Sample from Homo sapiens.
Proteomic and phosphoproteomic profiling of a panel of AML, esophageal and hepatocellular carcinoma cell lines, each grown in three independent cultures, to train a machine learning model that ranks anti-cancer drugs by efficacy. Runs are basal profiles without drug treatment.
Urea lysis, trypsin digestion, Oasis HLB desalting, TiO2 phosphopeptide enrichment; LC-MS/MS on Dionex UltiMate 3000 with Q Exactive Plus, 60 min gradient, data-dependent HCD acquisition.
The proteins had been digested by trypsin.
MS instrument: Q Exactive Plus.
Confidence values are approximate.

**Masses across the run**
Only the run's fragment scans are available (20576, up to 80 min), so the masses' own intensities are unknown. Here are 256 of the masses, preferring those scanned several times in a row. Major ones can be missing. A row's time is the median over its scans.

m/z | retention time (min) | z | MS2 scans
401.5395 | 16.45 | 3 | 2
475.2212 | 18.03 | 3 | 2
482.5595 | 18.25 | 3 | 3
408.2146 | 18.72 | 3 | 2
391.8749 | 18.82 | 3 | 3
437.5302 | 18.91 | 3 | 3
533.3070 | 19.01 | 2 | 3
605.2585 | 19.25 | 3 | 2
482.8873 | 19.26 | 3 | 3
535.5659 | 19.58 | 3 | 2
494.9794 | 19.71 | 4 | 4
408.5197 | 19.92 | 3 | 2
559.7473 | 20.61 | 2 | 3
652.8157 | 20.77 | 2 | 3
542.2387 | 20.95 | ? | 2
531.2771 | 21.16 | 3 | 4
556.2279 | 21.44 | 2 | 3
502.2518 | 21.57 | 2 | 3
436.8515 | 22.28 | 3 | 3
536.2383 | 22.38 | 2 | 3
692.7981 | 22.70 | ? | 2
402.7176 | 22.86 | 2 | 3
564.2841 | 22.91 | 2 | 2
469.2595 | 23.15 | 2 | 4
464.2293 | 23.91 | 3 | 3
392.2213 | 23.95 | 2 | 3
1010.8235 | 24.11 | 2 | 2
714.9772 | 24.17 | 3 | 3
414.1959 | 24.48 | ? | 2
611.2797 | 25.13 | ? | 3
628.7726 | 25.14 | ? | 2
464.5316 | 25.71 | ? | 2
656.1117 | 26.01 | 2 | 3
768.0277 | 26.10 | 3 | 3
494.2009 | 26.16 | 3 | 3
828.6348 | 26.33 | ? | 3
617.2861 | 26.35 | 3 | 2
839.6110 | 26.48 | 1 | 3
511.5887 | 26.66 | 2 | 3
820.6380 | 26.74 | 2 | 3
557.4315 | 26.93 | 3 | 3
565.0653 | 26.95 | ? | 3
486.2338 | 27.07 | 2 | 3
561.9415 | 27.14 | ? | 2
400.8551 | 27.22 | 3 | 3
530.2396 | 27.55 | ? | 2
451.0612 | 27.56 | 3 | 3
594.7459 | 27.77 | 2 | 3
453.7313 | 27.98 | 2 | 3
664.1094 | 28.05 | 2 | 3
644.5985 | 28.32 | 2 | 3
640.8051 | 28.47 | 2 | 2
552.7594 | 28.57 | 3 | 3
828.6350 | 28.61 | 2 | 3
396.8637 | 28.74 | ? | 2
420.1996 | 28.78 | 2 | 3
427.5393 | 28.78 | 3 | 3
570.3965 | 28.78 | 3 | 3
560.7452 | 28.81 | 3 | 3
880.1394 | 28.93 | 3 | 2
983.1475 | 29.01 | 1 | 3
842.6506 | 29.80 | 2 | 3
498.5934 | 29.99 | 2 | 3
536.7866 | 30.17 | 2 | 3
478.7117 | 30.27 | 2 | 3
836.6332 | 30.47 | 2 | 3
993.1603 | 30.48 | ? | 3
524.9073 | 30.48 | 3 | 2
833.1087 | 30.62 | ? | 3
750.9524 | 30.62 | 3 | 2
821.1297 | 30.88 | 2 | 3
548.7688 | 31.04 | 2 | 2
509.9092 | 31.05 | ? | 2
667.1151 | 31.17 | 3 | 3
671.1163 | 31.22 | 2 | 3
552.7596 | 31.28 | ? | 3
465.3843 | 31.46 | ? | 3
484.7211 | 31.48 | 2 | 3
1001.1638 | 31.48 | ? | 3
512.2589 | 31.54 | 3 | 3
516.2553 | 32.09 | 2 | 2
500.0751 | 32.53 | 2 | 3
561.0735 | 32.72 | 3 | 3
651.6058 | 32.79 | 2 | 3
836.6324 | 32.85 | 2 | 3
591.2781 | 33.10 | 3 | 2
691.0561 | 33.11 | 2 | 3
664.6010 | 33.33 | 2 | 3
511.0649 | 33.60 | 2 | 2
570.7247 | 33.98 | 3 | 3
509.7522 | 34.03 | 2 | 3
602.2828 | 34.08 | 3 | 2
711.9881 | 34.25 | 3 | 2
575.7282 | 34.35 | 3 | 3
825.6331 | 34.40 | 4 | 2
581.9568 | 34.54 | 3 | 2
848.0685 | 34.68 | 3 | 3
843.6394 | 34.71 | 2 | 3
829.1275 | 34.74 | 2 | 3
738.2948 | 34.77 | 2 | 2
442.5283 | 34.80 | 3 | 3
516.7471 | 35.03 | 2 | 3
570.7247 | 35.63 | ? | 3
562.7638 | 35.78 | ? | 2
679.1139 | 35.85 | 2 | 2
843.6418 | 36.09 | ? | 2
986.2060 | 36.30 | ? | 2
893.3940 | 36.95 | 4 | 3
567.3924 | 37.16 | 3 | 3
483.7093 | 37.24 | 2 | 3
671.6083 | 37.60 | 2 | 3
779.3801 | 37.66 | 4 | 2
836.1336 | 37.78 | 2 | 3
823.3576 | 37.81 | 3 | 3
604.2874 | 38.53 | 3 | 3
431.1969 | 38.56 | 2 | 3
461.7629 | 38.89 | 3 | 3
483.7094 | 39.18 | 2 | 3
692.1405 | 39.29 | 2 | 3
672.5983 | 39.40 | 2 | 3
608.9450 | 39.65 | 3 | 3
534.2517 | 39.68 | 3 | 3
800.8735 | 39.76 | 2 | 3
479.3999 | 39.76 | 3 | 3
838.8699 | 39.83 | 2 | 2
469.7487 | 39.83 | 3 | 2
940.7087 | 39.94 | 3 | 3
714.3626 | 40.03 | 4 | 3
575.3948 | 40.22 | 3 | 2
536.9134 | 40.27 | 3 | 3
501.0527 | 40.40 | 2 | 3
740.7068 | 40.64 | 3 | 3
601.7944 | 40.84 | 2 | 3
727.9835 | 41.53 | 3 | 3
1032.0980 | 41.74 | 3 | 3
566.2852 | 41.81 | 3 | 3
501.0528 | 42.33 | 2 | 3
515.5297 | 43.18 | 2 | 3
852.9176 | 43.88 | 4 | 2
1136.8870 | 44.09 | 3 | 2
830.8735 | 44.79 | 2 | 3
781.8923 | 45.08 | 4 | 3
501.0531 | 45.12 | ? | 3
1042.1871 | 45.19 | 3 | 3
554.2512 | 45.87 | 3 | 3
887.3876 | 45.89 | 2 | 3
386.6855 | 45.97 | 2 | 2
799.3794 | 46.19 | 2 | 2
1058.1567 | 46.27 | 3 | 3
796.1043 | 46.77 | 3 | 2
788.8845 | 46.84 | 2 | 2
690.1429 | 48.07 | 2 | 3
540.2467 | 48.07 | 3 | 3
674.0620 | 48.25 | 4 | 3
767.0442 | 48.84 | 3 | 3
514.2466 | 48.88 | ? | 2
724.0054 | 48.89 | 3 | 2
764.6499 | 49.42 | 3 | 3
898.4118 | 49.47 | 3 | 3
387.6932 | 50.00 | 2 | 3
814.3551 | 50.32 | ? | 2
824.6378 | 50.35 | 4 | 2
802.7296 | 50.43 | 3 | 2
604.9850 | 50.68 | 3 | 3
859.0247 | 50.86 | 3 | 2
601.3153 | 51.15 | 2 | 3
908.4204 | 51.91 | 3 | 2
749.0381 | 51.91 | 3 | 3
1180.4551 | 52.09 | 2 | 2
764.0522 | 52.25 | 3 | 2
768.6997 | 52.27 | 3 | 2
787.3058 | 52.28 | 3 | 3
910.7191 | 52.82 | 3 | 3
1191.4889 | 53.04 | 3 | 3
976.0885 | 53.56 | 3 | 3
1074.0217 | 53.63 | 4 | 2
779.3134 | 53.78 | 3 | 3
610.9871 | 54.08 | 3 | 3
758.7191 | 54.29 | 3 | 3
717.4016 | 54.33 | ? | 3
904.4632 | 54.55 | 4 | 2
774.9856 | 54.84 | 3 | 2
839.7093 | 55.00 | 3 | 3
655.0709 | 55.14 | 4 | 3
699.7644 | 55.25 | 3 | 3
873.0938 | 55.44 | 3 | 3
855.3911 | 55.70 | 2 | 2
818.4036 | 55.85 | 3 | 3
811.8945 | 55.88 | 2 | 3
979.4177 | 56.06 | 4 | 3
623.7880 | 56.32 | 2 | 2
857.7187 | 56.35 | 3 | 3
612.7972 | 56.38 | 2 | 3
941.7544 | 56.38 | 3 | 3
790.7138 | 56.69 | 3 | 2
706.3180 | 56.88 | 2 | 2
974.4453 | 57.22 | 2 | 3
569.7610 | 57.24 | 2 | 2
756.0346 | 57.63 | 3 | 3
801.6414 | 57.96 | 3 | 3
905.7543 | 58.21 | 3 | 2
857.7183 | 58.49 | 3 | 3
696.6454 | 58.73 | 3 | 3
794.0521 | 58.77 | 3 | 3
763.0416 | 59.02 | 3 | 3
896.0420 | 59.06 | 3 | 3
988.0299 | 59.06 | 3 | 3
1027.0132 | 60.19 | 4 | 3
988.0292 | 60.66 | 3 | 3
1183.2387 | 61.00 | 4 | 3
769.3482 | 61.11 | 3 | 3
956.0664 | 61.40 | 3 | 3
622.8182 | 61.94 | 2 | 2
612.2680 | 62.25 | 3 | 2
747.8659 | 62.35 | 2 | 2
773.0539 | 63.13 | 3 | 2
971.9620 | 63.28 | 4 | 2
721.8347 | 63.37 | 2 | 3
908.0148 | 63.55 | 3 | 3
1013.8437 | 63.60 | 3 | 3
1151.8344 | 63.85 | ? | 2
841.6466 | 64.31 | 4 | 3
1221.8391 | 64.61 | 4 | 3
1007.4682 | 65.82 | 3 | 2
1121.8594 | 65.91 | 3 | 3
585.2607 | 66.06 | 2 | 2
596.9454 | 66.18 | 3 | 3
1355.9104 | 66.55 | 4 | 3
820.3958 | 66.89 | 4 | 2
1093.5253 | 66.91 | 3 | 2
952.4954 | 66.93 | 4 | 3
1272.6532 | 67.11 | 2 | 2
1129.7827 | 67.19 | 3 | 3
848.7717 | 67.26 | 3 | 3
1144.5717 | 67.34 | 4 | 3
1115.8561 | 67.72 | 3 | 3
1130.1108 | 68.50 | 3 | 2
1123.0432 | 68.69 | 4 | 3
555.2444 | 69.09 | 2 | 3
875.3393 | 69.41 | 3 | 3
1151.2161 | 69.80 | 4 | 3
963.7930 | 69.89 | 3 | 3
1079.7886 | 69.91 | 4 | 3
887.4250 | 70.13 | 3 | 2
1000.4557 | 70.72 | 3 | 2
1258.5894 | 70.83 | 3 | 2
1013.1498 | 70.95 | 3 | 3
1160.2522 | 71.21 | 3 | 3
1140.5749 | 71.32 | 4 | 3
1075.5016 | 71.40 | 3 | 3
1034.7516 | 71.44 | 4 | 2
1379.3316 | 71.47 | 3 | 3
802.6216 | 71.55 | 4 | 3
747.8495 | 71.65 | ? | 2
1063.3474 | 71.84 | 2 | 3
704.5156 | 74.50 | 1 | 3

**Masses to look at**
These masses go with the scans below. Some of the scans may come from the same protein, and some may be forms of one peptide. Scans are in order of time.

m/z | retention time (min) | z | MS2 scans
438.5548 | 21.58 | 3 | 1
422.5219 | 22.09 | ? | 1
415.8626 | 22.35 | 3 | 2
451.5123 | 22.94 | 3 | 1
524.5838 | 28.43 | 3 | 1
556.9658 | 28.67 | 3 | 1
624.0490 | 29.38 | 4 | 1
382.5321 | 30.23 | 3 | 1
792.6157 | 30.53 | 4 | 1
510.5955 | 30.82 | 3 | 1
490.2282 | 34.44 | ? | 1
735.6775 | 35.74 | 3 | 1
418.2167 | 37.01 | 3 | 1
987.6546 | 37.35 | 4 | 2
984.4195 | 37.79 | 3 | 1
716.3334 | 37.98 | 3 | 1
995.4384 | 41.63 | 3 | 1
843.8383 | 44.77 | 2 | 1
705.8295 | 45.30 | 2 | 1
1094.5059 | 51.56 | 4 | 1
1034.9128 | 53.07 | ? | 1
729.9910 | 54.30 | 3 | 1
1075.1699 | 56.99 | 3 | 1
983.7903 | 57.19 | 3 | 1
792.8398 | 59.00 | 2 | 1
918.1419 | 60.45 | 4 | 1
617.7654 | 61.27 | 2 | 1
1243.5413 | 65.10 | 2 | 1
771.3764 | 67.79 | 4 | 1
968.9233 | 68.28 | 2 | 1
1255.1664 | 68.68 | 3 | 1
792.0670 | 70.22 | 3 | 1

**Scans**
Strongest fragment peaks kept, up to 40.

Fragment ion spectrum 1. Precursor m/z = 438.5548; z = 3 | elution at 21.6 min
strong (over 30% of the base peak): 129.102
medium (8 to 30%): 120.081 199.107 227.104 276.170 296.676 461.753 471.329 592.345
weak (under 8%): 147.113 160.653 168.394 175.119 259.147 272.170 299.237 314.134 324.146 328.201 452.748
Labelled peaks: no ion series assigned
Interpretation: no confident match

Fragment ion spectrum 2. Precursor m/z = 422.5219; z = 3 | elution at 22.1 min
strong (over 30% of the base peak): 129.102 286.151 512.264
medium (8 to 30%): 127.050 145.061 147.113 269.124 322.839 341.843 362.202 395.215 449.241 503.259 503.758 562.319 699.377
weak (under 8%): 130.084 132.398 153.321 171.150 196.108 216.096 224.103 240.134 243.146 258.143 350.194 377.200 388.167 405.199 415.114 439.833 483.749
Labelled peaks: 127.05: b2-H2O; 129.10: y1-H2O; 130.08: y1-NH3; 145.06: b2; 147.11: y1; 216.10: int SQ; 258.14: y2-NH3; 350.19: y6^2+; 362.20: y3; 449.24: y8^2+; 483.75: y9-H3PO4^2+; 512.26: y10-H3PO4^2+; 562.32: y5; 699.38: y6
Interpretation: GSGS[+79.9663]PTHSLSQK
ID confidence: very high

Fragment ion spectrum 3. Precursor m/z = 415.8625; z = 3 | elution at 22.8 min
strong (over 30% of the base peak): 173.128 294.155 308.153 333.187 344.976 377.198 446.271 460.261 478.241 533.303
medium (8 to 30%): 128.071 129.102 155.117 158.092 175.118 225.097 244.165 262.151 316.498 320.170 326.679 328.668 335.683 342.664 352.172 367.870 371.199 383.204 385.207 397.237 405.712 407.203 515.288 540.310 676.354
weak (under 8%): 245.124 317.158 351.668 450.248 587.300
Labelled peaks: 158.09: y1-NH3; 173.13: a2; 175.12: y1; 225.10: int HS; 245.12: y2-NH3; 262.15: y2; 308.15: b6-H3PO4^2+; 320.17: b3-H2O; 326.68: y6-H2O^2+; 333.19: y3; 335.68: y6^2+; 351.67: b7-H3PO4^2+; 371.20: y7^2+; 383.20: parent-H3PO4^3+; 405.71: y8-H3PO4^2+; 407.20: b4-H3PO4; 446.27: y4; 478.24: b5-H3PO4; 515.29: y5-H2O; 533.30: y5
Interpretation: SLHS[+79.9663]AHSLASR
ID confidence: moderate
Competing matches: S[+79.9663]LHSAHSLASR [very low]

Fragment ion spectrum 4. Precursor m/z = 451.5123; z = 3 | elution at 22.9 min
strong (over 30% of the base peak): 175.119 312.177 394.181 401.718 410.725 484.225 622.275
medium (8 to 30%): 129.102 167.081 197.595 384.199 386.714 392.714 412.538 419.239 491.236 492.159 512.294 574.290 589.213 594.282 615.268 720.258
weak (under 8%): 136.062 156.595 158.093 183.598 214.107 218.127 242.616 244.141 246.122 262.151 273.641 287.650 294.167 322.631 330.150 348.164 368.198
Labelled peaks: 156.60: y2^2+; 158.09: y1-NH3; 175.12: y1; 214.11: y3^2+; 242.62: y4^2+; 294.17: y2-H2O; 312.18: y2; 484.23: y4; 491.24: y8-H2O^2+; 492.16: b4-H2O; 589.21: b5-H2O; 615.27: y5; 720.26: b6-H2O
Interpretation: EGS[+79.9663]RPMMGDHR
ID confidence: very high

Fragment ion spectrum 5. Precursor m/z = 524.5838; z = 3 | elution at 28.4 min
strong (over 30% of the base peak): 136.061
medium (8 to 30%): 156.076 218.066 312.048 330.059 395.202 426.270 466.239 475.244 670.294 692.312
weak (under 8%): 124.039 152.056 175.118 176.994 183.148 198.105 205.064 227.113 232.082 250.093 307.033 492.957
Labelled peaks: no ion series assigned
Interpretation: unassigned

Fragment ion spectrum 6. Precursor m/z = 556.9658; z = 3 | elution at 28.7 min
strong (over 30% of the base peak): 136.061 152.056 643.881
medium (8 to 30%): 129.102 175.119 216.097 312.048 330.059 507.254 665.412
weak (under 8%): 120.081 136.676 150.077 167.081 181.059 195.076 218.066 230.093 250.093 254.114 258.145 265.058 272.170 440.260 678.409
Labelled peaks: 175.12: y1; 216.10: b2; 440.26: y4; 665.41: y6; 678.41: y13-H3PO4^2+
Interpretation: SQPS[+79.9663]PVTVKPKPPAR
ID confidence: moderate
Competing matches: SQPSPVT[+79.9663]VKPKPPAR [very low]

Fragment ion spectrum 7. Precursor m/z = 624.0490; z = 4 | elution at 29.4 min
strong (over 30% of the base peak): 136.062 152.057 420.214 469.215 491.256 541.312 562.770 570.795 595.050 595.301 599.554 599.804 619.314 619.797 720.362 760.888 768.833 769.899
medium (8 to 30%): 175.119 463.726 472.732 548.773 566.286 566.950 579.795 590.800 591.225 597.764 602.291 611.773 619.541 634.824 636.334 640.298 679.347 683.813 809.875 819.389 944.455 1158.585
Labelled peaks: 175.12: y1; 420.21: y4; 463.73: y9-H2O^2+; 469.22: b4-H3PO4; 472.73: y9^2+; 491.26: y5; 562.77: b10-H3PO4^2+; 570.80: y11-H2O^2+; 579.80: y11^2+; 599.55: parent-H3PO4^4+; 599.80: parent-H3PO4^4+ isotope; 602.29: y6-NH3; 619.31: y6; 619.54: parent-H2O^4+; 619.80: parent-NH3^4+; 636.33: y12^2+; 679.35: b6-H3PO4; 720.36: y7; 769.90: b14-H3PO4^2+; 809.88: b14-H2O^2+; 944.46: y9; 1158.59: y11
Interpretation: DRQS[+79.9663]PLHGNHITISHTQATGSR
ID confidence: very high

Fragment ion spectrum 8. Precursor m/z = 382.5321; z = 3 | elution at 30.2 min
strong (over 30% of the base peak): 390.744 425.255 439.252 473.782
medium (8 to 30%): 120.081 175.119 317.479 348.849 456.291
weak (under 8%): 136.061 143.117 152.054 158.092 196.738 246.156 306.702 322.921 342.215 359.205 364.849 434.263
Labelled peaks: 158.09: y1-NH3; 175.12: y1; 306.70: y5^2+; 342.22: y6^2+; 348.85: y9^3+; 390.74: y7^2+; 425.26: y8-H3PO4^2+; 456.29: y4; 473.78: y9-H3PO4^2+
Interpretation: TPS[+79.9663]PARPALR
ID confidence: very high

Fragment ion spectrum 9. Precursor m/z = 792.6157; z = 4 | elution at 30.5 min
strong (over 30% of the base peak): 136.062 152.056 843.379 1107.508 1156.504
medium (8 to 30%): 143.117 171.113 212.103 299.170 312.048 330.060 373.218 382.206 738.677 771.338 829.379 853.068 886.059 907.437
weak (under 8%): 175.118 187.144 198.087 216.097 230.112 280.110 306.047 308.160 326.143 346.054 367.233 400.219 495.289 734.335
Labelled peaks: 143.12: a2; 171.11: b2; 175.12: y1; 198.09: int SQ-H2O; 212.10: int QT-H2O; 216.10: int SQ; 230.11: int QT; 299.17: b3; 373.22: y3; 382.21: b4-H2O; 400.22: b4; 495.29: b5-H2O; 771.34: y20^3+; 843.38: y15-H3PO4^2+; 907.44: y16-H3PO4^2+; 1107.51: y20-H3PO4^2+; 1156.50: y20^2+
Interpretation: AVQTLAGSQPTSDKPSQRPSESTNC[+57.0215]S[+79.9663]PTR
ID confidence: very low
Competing matches: AVQTLAGSQPTSDKPSQRPSES[+79.9663]TNC[+57.0215]SPTR [very low]; AVQTLAGSQPTSDKPSQRPS[+79.9663]ESTNC[+57.0215]SPTR [very low]; AVQTLAGSQPTSDKPS[+79.9663]QRPSESTNC[+57.0215]SPTR [very low]

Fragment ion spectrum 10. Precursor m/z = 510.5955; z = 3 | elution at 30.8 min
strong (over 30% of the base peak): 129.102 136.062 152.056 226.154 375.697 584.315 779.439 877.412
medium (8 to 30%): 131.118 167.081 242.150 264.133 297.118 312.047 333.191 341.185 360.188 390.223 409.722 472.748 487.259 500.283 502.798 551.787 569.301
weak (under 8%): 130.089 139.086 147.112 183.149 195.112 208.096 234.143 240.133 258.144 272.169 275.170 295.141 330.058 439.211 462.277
Labelled peaks: 129.10: y1-H2O; 147.11: y1; 242.15: b2; 258.14: y2-NH3; 275.17: y2; 390.22: y7-H3PO4^2+; 439.21: y7^2+; 500.28: y4; 502.80: y9-H3PO4^2+; 551.79: y9^2+; 569.30: y5-H3PO4; 779.44: y7-H3PO4; 877.41: y7
Interpretation: LQADPKPIS[+79.9663]PQQK
ID confidence: very high

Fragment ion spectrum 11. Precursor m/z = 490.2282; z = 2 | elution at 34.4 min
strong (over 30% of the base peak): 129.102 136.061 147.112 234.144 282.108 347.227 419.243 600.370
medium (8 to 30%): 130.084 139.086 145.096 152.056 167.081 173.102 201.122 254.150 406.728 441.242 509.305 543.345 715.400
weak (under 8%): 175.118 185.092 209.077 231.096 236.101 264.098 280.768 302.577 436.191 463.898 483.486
Labelled peaks: 129.10: y1-H2O; 130.08: y1-NH3; 147.11: y1; 167.08: b2-H3PO4; 201.12: int LS; 234.14: y2; 254.15: int GPV; 282.11: b3-H3PO4; 347.23: y3; 406.73: y8^2+; 441.24: parent-H3PO4^2+; 543.35: y5; 600.37: y6; 715.40: y7
Interpretation: S[+79.9663]PDGPVLSK
ID confidence: very high

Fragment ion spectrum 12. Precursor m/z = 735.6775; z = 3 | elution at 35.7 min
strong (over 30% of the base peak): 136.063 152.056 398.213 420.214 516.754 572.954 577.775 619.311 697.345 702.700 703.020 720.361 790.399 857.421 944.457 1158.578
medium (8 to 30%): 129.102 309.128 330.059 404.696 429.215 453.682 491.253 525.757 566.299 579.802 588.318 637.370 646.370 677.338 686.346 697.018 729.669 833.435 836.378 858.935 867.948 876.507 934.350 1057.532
Against scan 7, the neutral mass is about 288.16 Da lighter. Recurring here: that scan's y4, y5, y6, y7, y9, y11 and y11^2+.
Labelled peaks: 309.13: int HGN; 420.21: y4; 429.22: y8^2+; 491.25: y5; 525.76: b10-H3PO4^2+; 579.80: y11^2+; 619.31: y6; 703.02: parent-H3PO4^3+; 720.36: y7; 729.67: parent-H2O^3+; 790.40: y15^2+; 836.38: b8-H3PO4; 857.42: y8; 858.94: y16^2+; 934.35: b8; 944.46: y9; 1057.53: y10; 1158.58: y11
Interpretation: [-17.0265]-QS[+79.9663]PLHGNHITISHTQATGSR
ID confidence: very high

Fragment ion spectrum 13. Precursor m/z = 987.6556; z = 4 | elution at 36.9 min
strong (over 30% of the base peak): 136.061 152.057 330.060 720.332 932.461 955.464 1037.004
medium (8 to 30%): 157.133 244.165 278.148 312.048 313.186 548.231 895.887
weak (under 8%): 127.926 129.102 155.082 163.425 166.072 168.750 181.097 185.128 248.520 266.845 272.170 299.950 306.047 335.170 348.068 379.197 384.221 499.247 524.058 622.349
Labelled peaks: 129.10: y1-H2O; 157.13: a2; 185.13: b2; 244.17: y2; 313.19: b3; 384.22: b4; 499.25: b5; 548.23: y9^2+; 622.35: y6-H3PO4; 720.33: y6; 895.89: b18-H3PO4^2+
Interpretation: ALQADS[+79.9663]PHSSSGMSEVHSPGEHSGQSQGPPT[+79.9663]PPTT[+79.9663]PK
ID confidence: very low
Competing matches: ALQADS[+79.9663]PHSSSGMSEVHSPGEHSGQSQGPPT[+79.9663]PPT[+79.9663]TPK [very low]; ALQADSPHSSSGMSEVHS[+79.9663]PGEHSGQSQGPPT[+79.9663]PPT[+79.9663]TPK [very low]

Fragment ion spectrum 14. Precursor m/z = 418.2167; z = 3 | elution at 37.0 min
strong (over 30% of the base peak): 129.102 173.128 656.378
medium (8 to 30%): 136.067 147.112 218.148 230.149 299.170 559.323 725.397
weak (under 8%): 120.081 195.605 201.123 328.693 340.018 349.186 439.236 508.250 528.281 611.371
Labelled peaks: 129.10: y1-H2O; 147.11: y1; 173.13: a2; 201.12: b2; 218.15: y2; 230.15: int TK; 328.69: y6^2+; 349.19: y3; 439.24: int PPLM; 559.32: y5; 656.38: y6; 725.40: y7-H3PO4
Interpretation: SITKS[+79.9663]PPLMAK
ID confidence: moderate
Competing matches: S[+79.9663]ITKSPPLMAK [very low]; SIT[+79.9663]KSPPLMAK [very low]

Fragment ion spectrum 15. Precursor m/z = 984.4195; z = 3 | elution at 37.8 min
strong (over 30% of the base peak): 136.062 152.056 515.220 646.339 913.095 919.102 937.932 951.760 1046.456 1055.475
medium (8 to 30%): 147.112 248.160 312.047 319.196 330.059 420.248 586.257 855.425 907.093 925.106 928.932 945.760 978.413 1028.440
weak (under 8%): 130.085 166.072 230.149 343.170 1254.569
Labelled peaks: 130.09: y1-NH3; 147.11: y1; 230.15: y2-H2O; 248.16: y2; 319.20: y3; 343.17: b3; 420.25: y4; 515.22: b5; 586.26: b6; 646.34: y6; 928.93: b18-H2O^2+; 937.93: b18^2+; 951.76: parent-H3PO4^3+; 978.41: parent-H2O^3+; 1028.44: b10-H2O; 1046.46: b10
Interpretation: RGEGDAPFSEPGTTSTQRPS[+79.9663]S[+79.9663]PETATK
ID confidence: very low
Competing matches: RGEGDAPFSEPGTTS[+79.9663]TQRPSS[+79.9663]PETATK [very low]; RGEGDAPFSEPGT[+79.9663]TSTQRPSS[+79.9663]PETATK [very low]; RGEGDAPFSEPGTT[+79.9663]STQRPSS[+79.9663]PETATK [very low]

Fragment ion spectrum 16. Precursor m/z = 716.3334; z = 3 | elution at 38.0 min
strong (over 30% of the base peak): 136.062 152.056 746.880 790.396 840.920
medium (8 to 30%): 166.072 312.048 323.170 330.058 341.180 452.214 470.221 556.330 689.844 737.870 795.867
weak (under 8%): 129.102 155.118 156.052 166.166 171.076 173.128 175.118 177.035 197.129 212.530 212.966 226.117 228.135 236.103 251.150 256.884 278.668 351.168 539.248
Labelled peaks: 175.12: y1; 226.12: int PQ; 278.67: y4^2+; 351.17: b4-H2O; 452.21: b5-H2O; 470.22: b5; 539.25: b6-H2O; 556.33: y4; 746.88: y13-H3PO4^2+; 790.40: y14-H3PO4^2+; 795.87: y13^2+; 840.92: y15-H3PO4^2+
Interpretation: [-17.0265]-QGSITSPQANEQSVT[+79.9663]PQRR
ID confidence: moderate
Competing matches: [-17.0265]-QGSITSPQANEQS[+79.9663]VTPQRR [very low]

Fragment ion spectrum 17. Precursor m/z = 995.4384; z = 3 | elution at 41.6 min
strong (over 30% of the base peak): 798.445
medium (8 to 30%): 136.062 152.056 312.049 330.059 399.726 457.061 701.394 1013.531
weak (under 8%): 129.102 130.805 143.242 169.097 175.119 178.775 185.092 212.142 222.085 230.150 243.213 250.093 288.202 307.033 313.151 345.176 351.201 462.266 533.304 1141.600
Labelled peaks: 169.10: int PA; 175.12: y1; 185.09: int PS; 212.14: b2-H2O; 230.15: b2; 288.20: y2; 313.15: int PSQ; 345.18: b3; 351.20: y7^2+; 399.73: y8^2+; 462.27: y4; 533.30: y5; 701.39: y7; 798.45: y8; 1013.53: y10; 1141.60: y11
Interpretation: TKDQPDGSSLS[+79.9663]PAQS[+79.9663]PSQSQPPAASSLR
ID confidence: low
Competing matches: TKDQPDGSS[+79.9663]LSPAQS[+79.9663]PSQSQPPAASSLR [very low]; TKDQPDGS[+79.9663]SLSPAQS[+79.9663]PSQSQPPAASSLR [very low]; TKDQPDGS[+79.9663]SLS[+79.9663]PAQSPSQSQPPAASSLR [very low]

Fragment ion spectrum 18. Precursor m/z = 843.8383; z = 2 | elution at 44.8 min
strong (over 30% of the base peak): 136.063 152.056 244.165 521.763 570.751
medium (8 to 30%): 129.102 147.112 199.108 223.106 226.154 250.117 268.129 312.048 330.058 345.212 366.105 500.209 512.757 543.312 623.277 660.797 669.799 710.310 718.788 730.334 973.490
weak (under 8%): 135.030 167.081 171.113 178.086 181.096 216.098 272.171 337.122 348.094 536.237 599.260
Labelled peaks: 129.10: y1-H2O; 147.11: y1; 223.11: a2; 226.15: y2-H2O; 244.17: y2; 345.21: y3; 348.09: int PTS[+79.9663]-H2O; 366.11: int PTS[+79.9663]; 536.24: y9^2+; 543.31: y5; 570.75: y10-H3PO4^2+; 669.80: y12-H3PO4^2+; 710.31: y6; 718.79: y12^2+; 973.49: y9-H3PO4
Interpretation: YSPTS[+79.9663]PTYS[+79.9663]PTTPK
ID confidence: high
Competing matches: YSPT[+79.9663]SPTYS[+79.9663]PTTPK [very low]; YSPTS[+79.9663]PTYSPT[+79.9663]TPK [very low]

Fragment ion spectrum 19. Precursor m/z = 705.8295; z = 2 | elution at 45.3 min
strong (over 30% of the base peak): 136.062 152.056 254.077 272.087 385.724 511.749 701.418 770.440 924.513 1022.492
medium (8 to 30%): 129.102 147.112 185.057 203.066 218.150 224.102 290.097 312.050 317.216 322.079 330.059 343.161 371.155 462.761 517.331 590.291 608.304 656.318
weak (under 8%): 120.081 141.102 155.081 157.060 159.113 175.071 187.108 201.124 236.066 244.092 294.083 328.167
Labelled peaks: 129.10: y1-H2O; 147.11: y1; 155.08: int PG; 159.11: int SV-CO; 175.07: a2; 185.06: b2-H2O; 187.11: int SV; 201.12: y2-NH3; 203.07: b2; 218.15: y2; 272.09: b3-H2O; 290.10: b3; 317.22: y3; 322.08: int PGS[+79.9663]; 371.16: b4-H2O; 385.72: y8-H3PO4^2+; 462.76: y10-H3PO4^2+; 511.75: y10^2+; 517.33: y5; 701.42: y7; 770.44: y8-H3PO4; 924.51: y10-H3PO4; 1022.49: y10
Interpretation: DSSVPGS[+79.9663]PSSIVAK
ID confidence: very high

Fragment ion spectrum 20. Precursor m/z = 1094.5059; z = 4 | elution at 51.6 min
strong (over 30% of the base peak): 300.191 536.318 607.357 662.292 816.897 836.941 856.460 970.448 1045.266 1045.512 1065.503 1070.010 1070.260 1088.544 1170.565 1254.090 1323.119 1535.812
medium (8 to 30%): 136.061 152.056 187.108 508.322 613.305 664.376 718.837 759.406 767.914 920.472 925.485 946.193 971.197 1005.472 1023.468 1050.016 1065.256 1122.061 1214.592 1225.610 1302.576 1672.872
Labelled peaks: 187.11: b2; 300.19: b3; 508.32: a5; 536.32: b5; 607.36: b6; 613.31: y10-H3PO4^2+; 662.29: y10^2+; 664.38: b7; 718.84: y11^2+; 759.41: y6; 767.91: y13-H3PO4^2+; 816.90: y13^2+; 836.94: b17^2+; 856.46: y7; 925.49: y8-H3PO4; 1023.47: y8; 1070.01: parent-H3PO4^4+; 1070.26: parent-H3PO4^4+ isotope; 1088.54: y9-H3PO4; 1225.61: y10-H3PO4; 1323.12: b26-H3PO4^2+; 1535.81: b16; 1672.87: b17
Interpretation: SVLVHAGSQGQSSALLHPS[+79.9663]PTNQQAS[+79.9663]PVIHYS[+79.9663]PTNQQLR
ID confidence: low
Competing matches: SVLVHAGSQGQSSALLHPS[+79.9663]PT[+79.9663]NQQASPVIHYS[+79.9663]PTNQQLR [very low]; SVLVHAGSQGQSSALLHPSPT[+79.9663]NQQAS[+79.9663]PVIHYS[+79.9663]PTNQQLR [very low]

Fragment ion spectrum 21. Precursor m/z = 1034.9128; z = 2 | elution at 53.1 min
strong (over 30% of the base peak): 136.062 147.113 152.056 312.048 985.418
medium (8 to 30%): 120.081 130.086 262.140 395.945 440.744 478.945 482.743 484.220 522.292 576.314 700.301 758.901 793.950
Labelled peaks: 120.08: immonium F; 130.09: y1-NH3; 147.11: y1; 262.14: y2; 484.22: b5; 522.29: y4; 700.30: b7-H3PO4
Interpretation: ATSSHFS[+79.9663]ASEESMDFLDK
ID confidence: low
Competing matches: ATSSHFSASEES[+79.9663]MDFLDK [very low]; ATSSHFSAS[+79.9663]EESMDFLDK [very low]

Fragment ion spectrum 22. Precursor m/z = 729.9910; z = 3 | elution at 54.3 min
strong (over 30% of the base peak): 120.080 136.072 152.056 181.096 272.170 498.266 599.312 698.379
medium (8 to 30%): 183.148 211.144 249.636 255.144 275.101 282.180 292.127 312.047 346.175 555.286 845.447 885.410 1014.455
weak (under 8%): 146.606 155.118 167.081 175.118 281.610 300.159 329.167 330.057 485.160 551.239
Labelled peaks: 120.08: immonium F; 175.12: y1; 183.15: int PL-CO; 211.14: int PL; 249.64: y4^2+; 255.14: y2-NH3; 272.17: y2; 275.10: b2-NH3; 282.18: int PLA; 292.13: b2; 300.16: y5^2+; 498.27: y4; 555.29: b5-H2O; 599.31: y5; 698.38: y6; 845.45: y7
Interpretation: YQPLASTAS[+79.9663]DNDFVTPEPR
ID confidence: low
Competing matches: YQPLAS[+79.9663]TASDNDFVTPEPR [very low]; YQPLAST[+79.9663]ASDNDFVTPEPR [very low]

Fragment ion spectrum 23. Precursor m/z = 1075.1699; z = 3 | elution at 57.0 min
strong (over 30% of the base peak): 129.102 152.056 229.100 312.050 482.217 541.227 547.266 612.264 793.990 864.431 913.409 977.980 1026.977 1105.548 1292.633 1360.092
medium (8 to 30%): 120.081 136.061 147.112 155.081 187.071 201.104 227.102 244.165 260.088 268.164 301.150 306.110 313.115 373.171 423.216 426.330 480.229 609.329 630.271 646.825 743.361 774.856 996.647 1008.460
Labelled peaks: 129.10: y1-H2O; 147.11: y1; 187.07: b2; 260.09: int SGD; 373.17: int LSGD; 541.23: b6-H2O; 609.33: y5; 612.26: b7-H2O; 630.27: b7; 646.83: y11^2+; 743.36: b8; 864.43: y16-H3PO4^2+; 1292.63: y11
Interpretation: EGLSGDALSSPSAPEPVVGT[+79.9663]PDDKLDADYIK
ID confidence: low
Competing matches: EGLSGDALSS[+79.9663]PSAPEPVVGTPDDKLDADYIK [very low]

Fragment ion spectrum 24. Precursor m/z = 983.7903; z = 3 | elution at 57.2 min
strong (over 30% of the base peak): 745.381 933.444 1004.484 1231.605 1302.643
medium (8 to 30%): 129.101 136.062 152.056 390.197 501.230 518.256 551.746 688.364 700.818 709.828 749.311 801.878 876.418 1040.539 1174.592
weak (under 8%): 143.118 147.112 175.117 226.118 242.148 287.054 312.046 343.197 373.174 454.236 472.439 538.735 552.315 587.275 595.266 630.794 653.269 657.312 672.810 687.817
Labelled peaks: no ion series assigned
Interpretation: unknown

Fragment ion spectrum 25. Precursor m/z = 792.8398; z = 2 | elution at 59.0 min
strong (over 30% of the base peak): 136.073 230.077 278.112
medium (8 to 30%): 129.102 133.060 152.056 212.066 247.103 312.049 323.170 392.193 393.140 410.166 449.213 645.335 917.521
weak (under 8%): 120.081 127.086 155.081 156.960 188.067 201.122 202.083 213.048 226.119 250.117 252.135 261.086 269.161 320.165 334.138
Labelled peaks: 120.08: immonium F; 127.09: a2; 133.06: y1; 136.07: immonium Y; 155.08: b2; 226.12: int PQ; 230.08: y2-NH3; 247.10: y2; 250.12: int YN-CO; 252.14: b3; 278.11: int YN; 323.17: int PPQ; 334.14: int FEG; 393.14: y3-NH3; 410.17: y3; 449.21: b5-H3PO4; 645.34: b7-H3PO4
Interpretation: GPPQS[+79.9663]PVFEGVYNN
ID confidence: very high

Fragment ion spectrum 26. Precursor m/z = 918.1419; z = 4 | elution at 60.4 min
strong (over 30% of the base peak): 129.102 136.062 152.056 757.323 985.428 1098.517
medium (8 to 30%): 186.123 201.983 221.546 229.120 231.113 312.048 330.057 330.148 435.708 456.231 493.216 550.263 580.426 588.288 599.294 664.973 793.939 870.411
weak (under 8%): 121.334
Labelled peaks: 186.12: b2; 229.12: int LD; 435.71: y8^2+; 456.23: y4; 493.22: y9^2+; 599.29: y11^2+; 757.32: y7; 870.41: y8; 985.43: y9; 1098.52: y10
Interpretation: GKDETDS[+79.9663]PTVHLGLDS[+79.9663]DSESELVIDLGEDHSGR
ID confidence: very low
Competing matches: GKDETDS[+79.9663]PTVHLGLDSDSES[+79.9663]ELVIDLGEDHSGR [very low]; GKDETDS[+79.9663]PTVHLGLDSDS[+79.9663]ESELVIDLGEDHSGR [very low]

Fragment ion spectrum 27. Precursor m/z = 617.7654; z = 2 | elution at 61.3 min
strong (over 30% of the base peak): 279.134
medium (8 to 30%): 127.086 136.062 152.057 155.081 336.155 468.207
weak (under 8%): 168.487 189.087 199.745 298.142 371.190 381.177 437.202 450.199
Labelled peaks: 127.09: int GP-CO; 155.08: int GP; 189.09: b2; 279.13: y2; 336.16: y3; 371.19: b4-H3PO4; 437.20: y4
Interpretation: TSS[+79.9663]LDTITGPY
ID confidence: moderate
Competing matches: TSSLDT[+79.9663]ITGPY [very low]; TS[+79.9663]SLDTITGPY [very low]

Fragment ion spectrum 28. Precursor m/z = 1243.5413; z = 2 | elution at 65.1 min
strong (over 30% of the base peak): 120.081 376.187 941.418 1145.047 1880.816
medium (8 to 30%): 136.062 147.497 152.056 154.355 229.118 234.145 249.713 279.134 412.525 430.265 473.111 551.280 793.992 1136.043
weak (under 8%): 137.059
Labelled peaks: 120.08: immonium F; 229.12: b2; 234.15: y2; 376.19: b3; 430.27: y4
Interpretation: LDFLPEMMVDHC[+57.0215]SLNSS[+79.9663]PVSK
ID confidence: very low
Competing matches: LDFLPEMMVDHC[+57.0215]SLNS[+79.9663]SPVSK [very low]; LDFLPEMMVDHC[+57.0215]S[+79.9663]LNSSPVSK [very low]

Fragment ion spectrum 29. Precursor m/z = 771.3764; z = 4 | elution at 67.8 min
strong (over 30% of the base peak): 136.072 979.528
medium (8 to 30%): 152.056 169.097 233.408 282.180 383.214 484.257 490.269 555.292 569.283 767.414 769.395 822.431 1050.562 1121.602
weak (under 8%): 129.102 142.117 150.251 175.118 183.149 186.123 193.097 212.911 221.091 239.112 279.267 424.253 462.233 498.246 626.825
Labelled peaks: 169.10: int PA; 175.12: y1; 193.10: int GY-CO; 221.09: int GY; 282.18: int PAL; 383.21: y3; 462.23: int LGYQ; 484.26: int PALMA; 490.27: y9^2+; 498.25: y4; 555.29: int PALMAA; 569.28: y5; 626.83: y12^2+; 767.41: y15^2+; 769.40: y7; 822.43: y16-H2O^2+; 979.53: y9; 1050.56: y10; 1121.60: y11
Interpretation: S[+79.9663]KSLS[+79.9663]PSLLGYQQPALMAAPLSLADAHR
ID confidence: very low
Competing matches: SKSLS[+79.9663]PS[+79.9663]LLGYQQPALMAAPLSLADAHR [very low]; SKS[+79.9663]LS[+79.9663]PSLLGYQQPALMAAPLSLADAHR [very low]; SKSLS[+79.9663]PSLLGY[+79.9663]QQPALMAAPLSLADAHR [very low]

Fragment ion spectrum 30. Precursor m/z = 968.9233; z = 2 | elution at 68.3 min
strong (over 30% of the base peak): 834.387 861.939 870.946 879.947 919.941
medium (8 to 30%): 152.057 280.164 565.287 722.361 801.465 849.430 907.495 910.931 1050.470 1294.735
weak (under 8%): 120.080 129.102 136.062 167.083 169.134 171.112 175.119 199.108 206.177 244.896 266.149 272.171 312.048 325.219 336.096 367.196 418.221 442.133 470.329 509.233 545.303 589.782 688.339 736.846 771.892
Labelled peaks: 120.08: immonium F; 171.11: a2; 175.12: y1; 199.11: b2; 280.16: b3-H2O; 367.20: b4-H3PO4; 418.22: y3; 565.29: y4; 688.34: int PVS[+79.9663]PVK; 736.85: y12^2+; 834.39: y7; 919.94: parent-H3PO4^2+; 1050.47: y9-H3PO4
Interpretation: TPVS[+79.9663]PVKFS[+79.9663]PGDFWGR
ID confidence: moderate
Competing matches: T[+79.9663]PVSPVKFS[+79.9663]PGDFWGR [very low]

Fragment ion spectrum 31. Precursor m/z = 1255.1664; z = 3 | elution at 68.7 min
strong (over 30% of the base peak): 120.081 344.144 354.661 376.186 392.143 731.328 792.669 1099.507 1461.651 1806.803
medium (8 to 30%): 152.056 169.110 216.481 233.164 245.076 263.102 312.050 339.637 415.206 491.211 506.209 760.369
Labelled peaks: 120.08: immonium F; 233.16: a2; 245.08: int DE; 263.10: int FD; 344.14: int DEV; 376.19: b3; 392.14: int FDE; 491.21: int FDEV; 506.21: y4; 731.33: y13^2+; 1099.51: y20-H3PO4^2+; 1461.65: y13; 1806.80: y16
Interpretation: IFDEVMGC[+57.0215]FSDS[+79.9663]PPQS[+79.9663]PTFPEAGHTSLYDEDK
ID confidence: low
Competing matches: IFDEVMGC[+57.0215]FS[+79.9663]DSPPQS[+79.9663]PTFPEAGHTSLYDEDK [very low]

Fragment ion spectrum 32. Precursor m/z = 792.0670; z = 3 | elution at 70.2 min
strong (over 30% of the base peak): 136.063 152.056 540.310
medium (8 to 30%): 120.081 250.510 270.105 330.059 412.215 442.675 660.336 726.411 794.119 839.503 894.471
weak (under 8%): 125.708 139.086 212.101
Labelled peaks: 120.08: immonium F; 212.10: int PN; 540.31: y6; 726.41: y8; 839.50: y9; 894.47: b9-H3PO4
Interpretation: MTLGT[+79.9663]PPTLPNFNALSVPPAGAK
ID confidence: low
Competing matches: MTLGTPPT[+79.9663]LPNFNALSVPPAGAK [very low]; MT[+79.9663]LGTPPTLPNFNALSVPPAGAK [very low]

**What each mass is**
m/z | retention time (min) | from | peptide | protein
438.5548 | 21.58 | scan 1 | no label | -
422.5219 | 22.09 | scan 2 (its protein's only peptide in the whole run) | GSGS[+79.9663]PTHSLSQK | PIMREG (rests on one peptide)
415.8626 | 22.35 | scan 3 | SLHS[+79.9663]AHSLASR (site uncertain) | SEC16A
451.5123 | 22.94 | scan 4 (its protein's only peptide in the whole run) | EGS[+79.9663]RPMMGDHR | SAFB2 (rests on one peptide)
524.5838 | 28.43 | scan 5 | no label | -
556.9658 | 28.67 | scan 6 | SQPS[+79.9663]PVTVKPKPPAR (site uncertain) | TTC28
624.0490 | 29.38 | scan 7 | DRQS[+79.9663]PLHGNHITISHTQATGSR | GLCCI1
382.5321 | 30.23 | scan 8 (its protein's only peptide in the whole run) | TPS[+79.9663]PARPALR | CDT1 (rests on one peptide)
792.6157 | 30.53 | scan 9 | AVQTLAGSQPTSDKPSQRPSESTNC[+57.0215]S[+79.9663]PTR (only a guess) | ASH1L, if the peptide is right
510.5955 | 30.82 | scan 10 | LQADPKPIS[+79.9663]PQQK | COBL
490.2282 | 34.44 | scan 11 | S[+79.9663]PDGPVLSK | TTC28
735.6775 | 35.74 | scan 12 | [-17.0265]-QS[+79.9663]PLHGNHITISHTQATGSR | GLCCI1
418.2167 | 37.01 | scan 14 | SITKS[+79.9663]PPLMAK (site uncertain) | DENND4C
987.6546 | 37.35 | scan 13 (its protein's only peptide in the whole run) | ALQADS[+79.9663]PHSSSGMSEVHSPGEHSGQSQGPPT[+79.9663]PPTT[+79.9663]PK (only a guess) | SOX9, if the peptide is right (rests on one peptide)
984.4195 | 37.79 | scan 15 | RGEGDAPFSEPGTTSTQRPS[+79.9663]S[+79.9663]PETATK (only a guess) | SRRM2, if the peptide is right
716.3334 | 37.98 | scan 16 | [-17.0265]-QGSITSPQANEQSVT[+79.9663]PQRR (site uncertain) | SRRM2
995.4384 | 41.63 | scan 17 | TKDQPDGSSLS[+79.9663]PAQS[+79.9663]PSQSQPPAASSLR (only a guess) | MPRIP, if the peptide is right
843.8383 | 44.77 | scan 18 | YSPTS[+79.9663]PTYS[+79.9663]PTTPK (site uncertain) | POLR2A
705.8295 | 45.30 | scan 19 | DSSVPGS[+79.9663]PSSIVAK | DMTN
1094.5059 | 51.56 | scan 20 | SVLVHAGSQGQSSALLHPS[+79.9663]PTNQQAS[+79.9663]PVIHYS[+79.9663]PTNQQLR (uncertain) | NFATC2, if the peptide is right
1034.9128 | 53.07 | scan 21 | ATSSHFS[+79.9663]ASEESMDFLDK (site uncertain) | ZMYND8
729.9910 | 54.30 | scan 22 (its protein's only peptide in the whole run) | YQPLASTAS[+79.9663]DNDFVTPEPR (site uncertain) | NCAPD2 (rests on one peptide)
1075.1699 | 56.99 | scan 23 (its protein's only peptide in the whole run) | EGLSGDALSSPSAPEPVVGT[+79.9663]PDDKLDADYIK (only a guess) | SEC14L1, if the peptide is right (rests on one peptide)
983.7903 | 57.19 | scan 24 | no label | -
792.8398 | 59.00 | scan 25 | GPPQS[+79.9663]PVFEGVYNN | ATXN2L
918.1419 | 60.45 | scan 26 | GKDETDS[+79.9663]PTVHLGLDS[+79.9663]DSESELVIDLGEDHSGR (only a guess) | ZMYND8, if the peptide is right
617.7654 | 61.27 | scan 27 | TSS[+79.9663]LDTITGPY (site uncertain) | GLCCI1
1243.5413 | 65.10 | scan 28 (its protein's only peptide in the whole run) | LDFLPEMMVDHC[+57.0215]SLNSS[+79.9663]PVSK (only a guess) | CELF1, if the peptide is right (rests on one peptide)
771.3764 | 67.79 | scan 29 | S[+79.9663]KSLS[+79.9663]PSLLGYQQPALMAAPLSLADAHR (only a guess) | NFATC2, if the peptide is right
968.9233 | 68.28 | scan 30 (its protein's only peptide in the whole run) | TPVS[+79.9663]PVKFS[+79.9663]PGDFWGR (site uncertain) | RPS6KB1 (rests on one peptide)
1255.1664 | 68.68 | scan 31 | IFDEVMGC[+57.0215]FSDS[+79.9663]PPQS[+79.9663]PTFPEAGHTSLYDEDK (only a guess) | ACACA, if the peptide is right
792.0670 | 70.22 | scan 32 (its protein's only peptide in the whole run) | MTLGT[+79.9663]PPTLPNFNALSVPPAGAK (only a guess) | SCYL2, if the peptide is right (rests on one peptide)

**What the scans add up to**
- Scans 6 and 11: 2 peptides of Tetratricopeptide repeat protein 28 (TTC28, Q96AY4). These scans cover residues 47-55 and 2224-2238 of its 2481 residues.
- Scans 7, 12 and 27: 3 peptides of Glucocorticoid-induced transcript 1 protein (GLCCI1, Q86VQ1). These scans cover residues 170-180 and 255-276 of its 547 residues.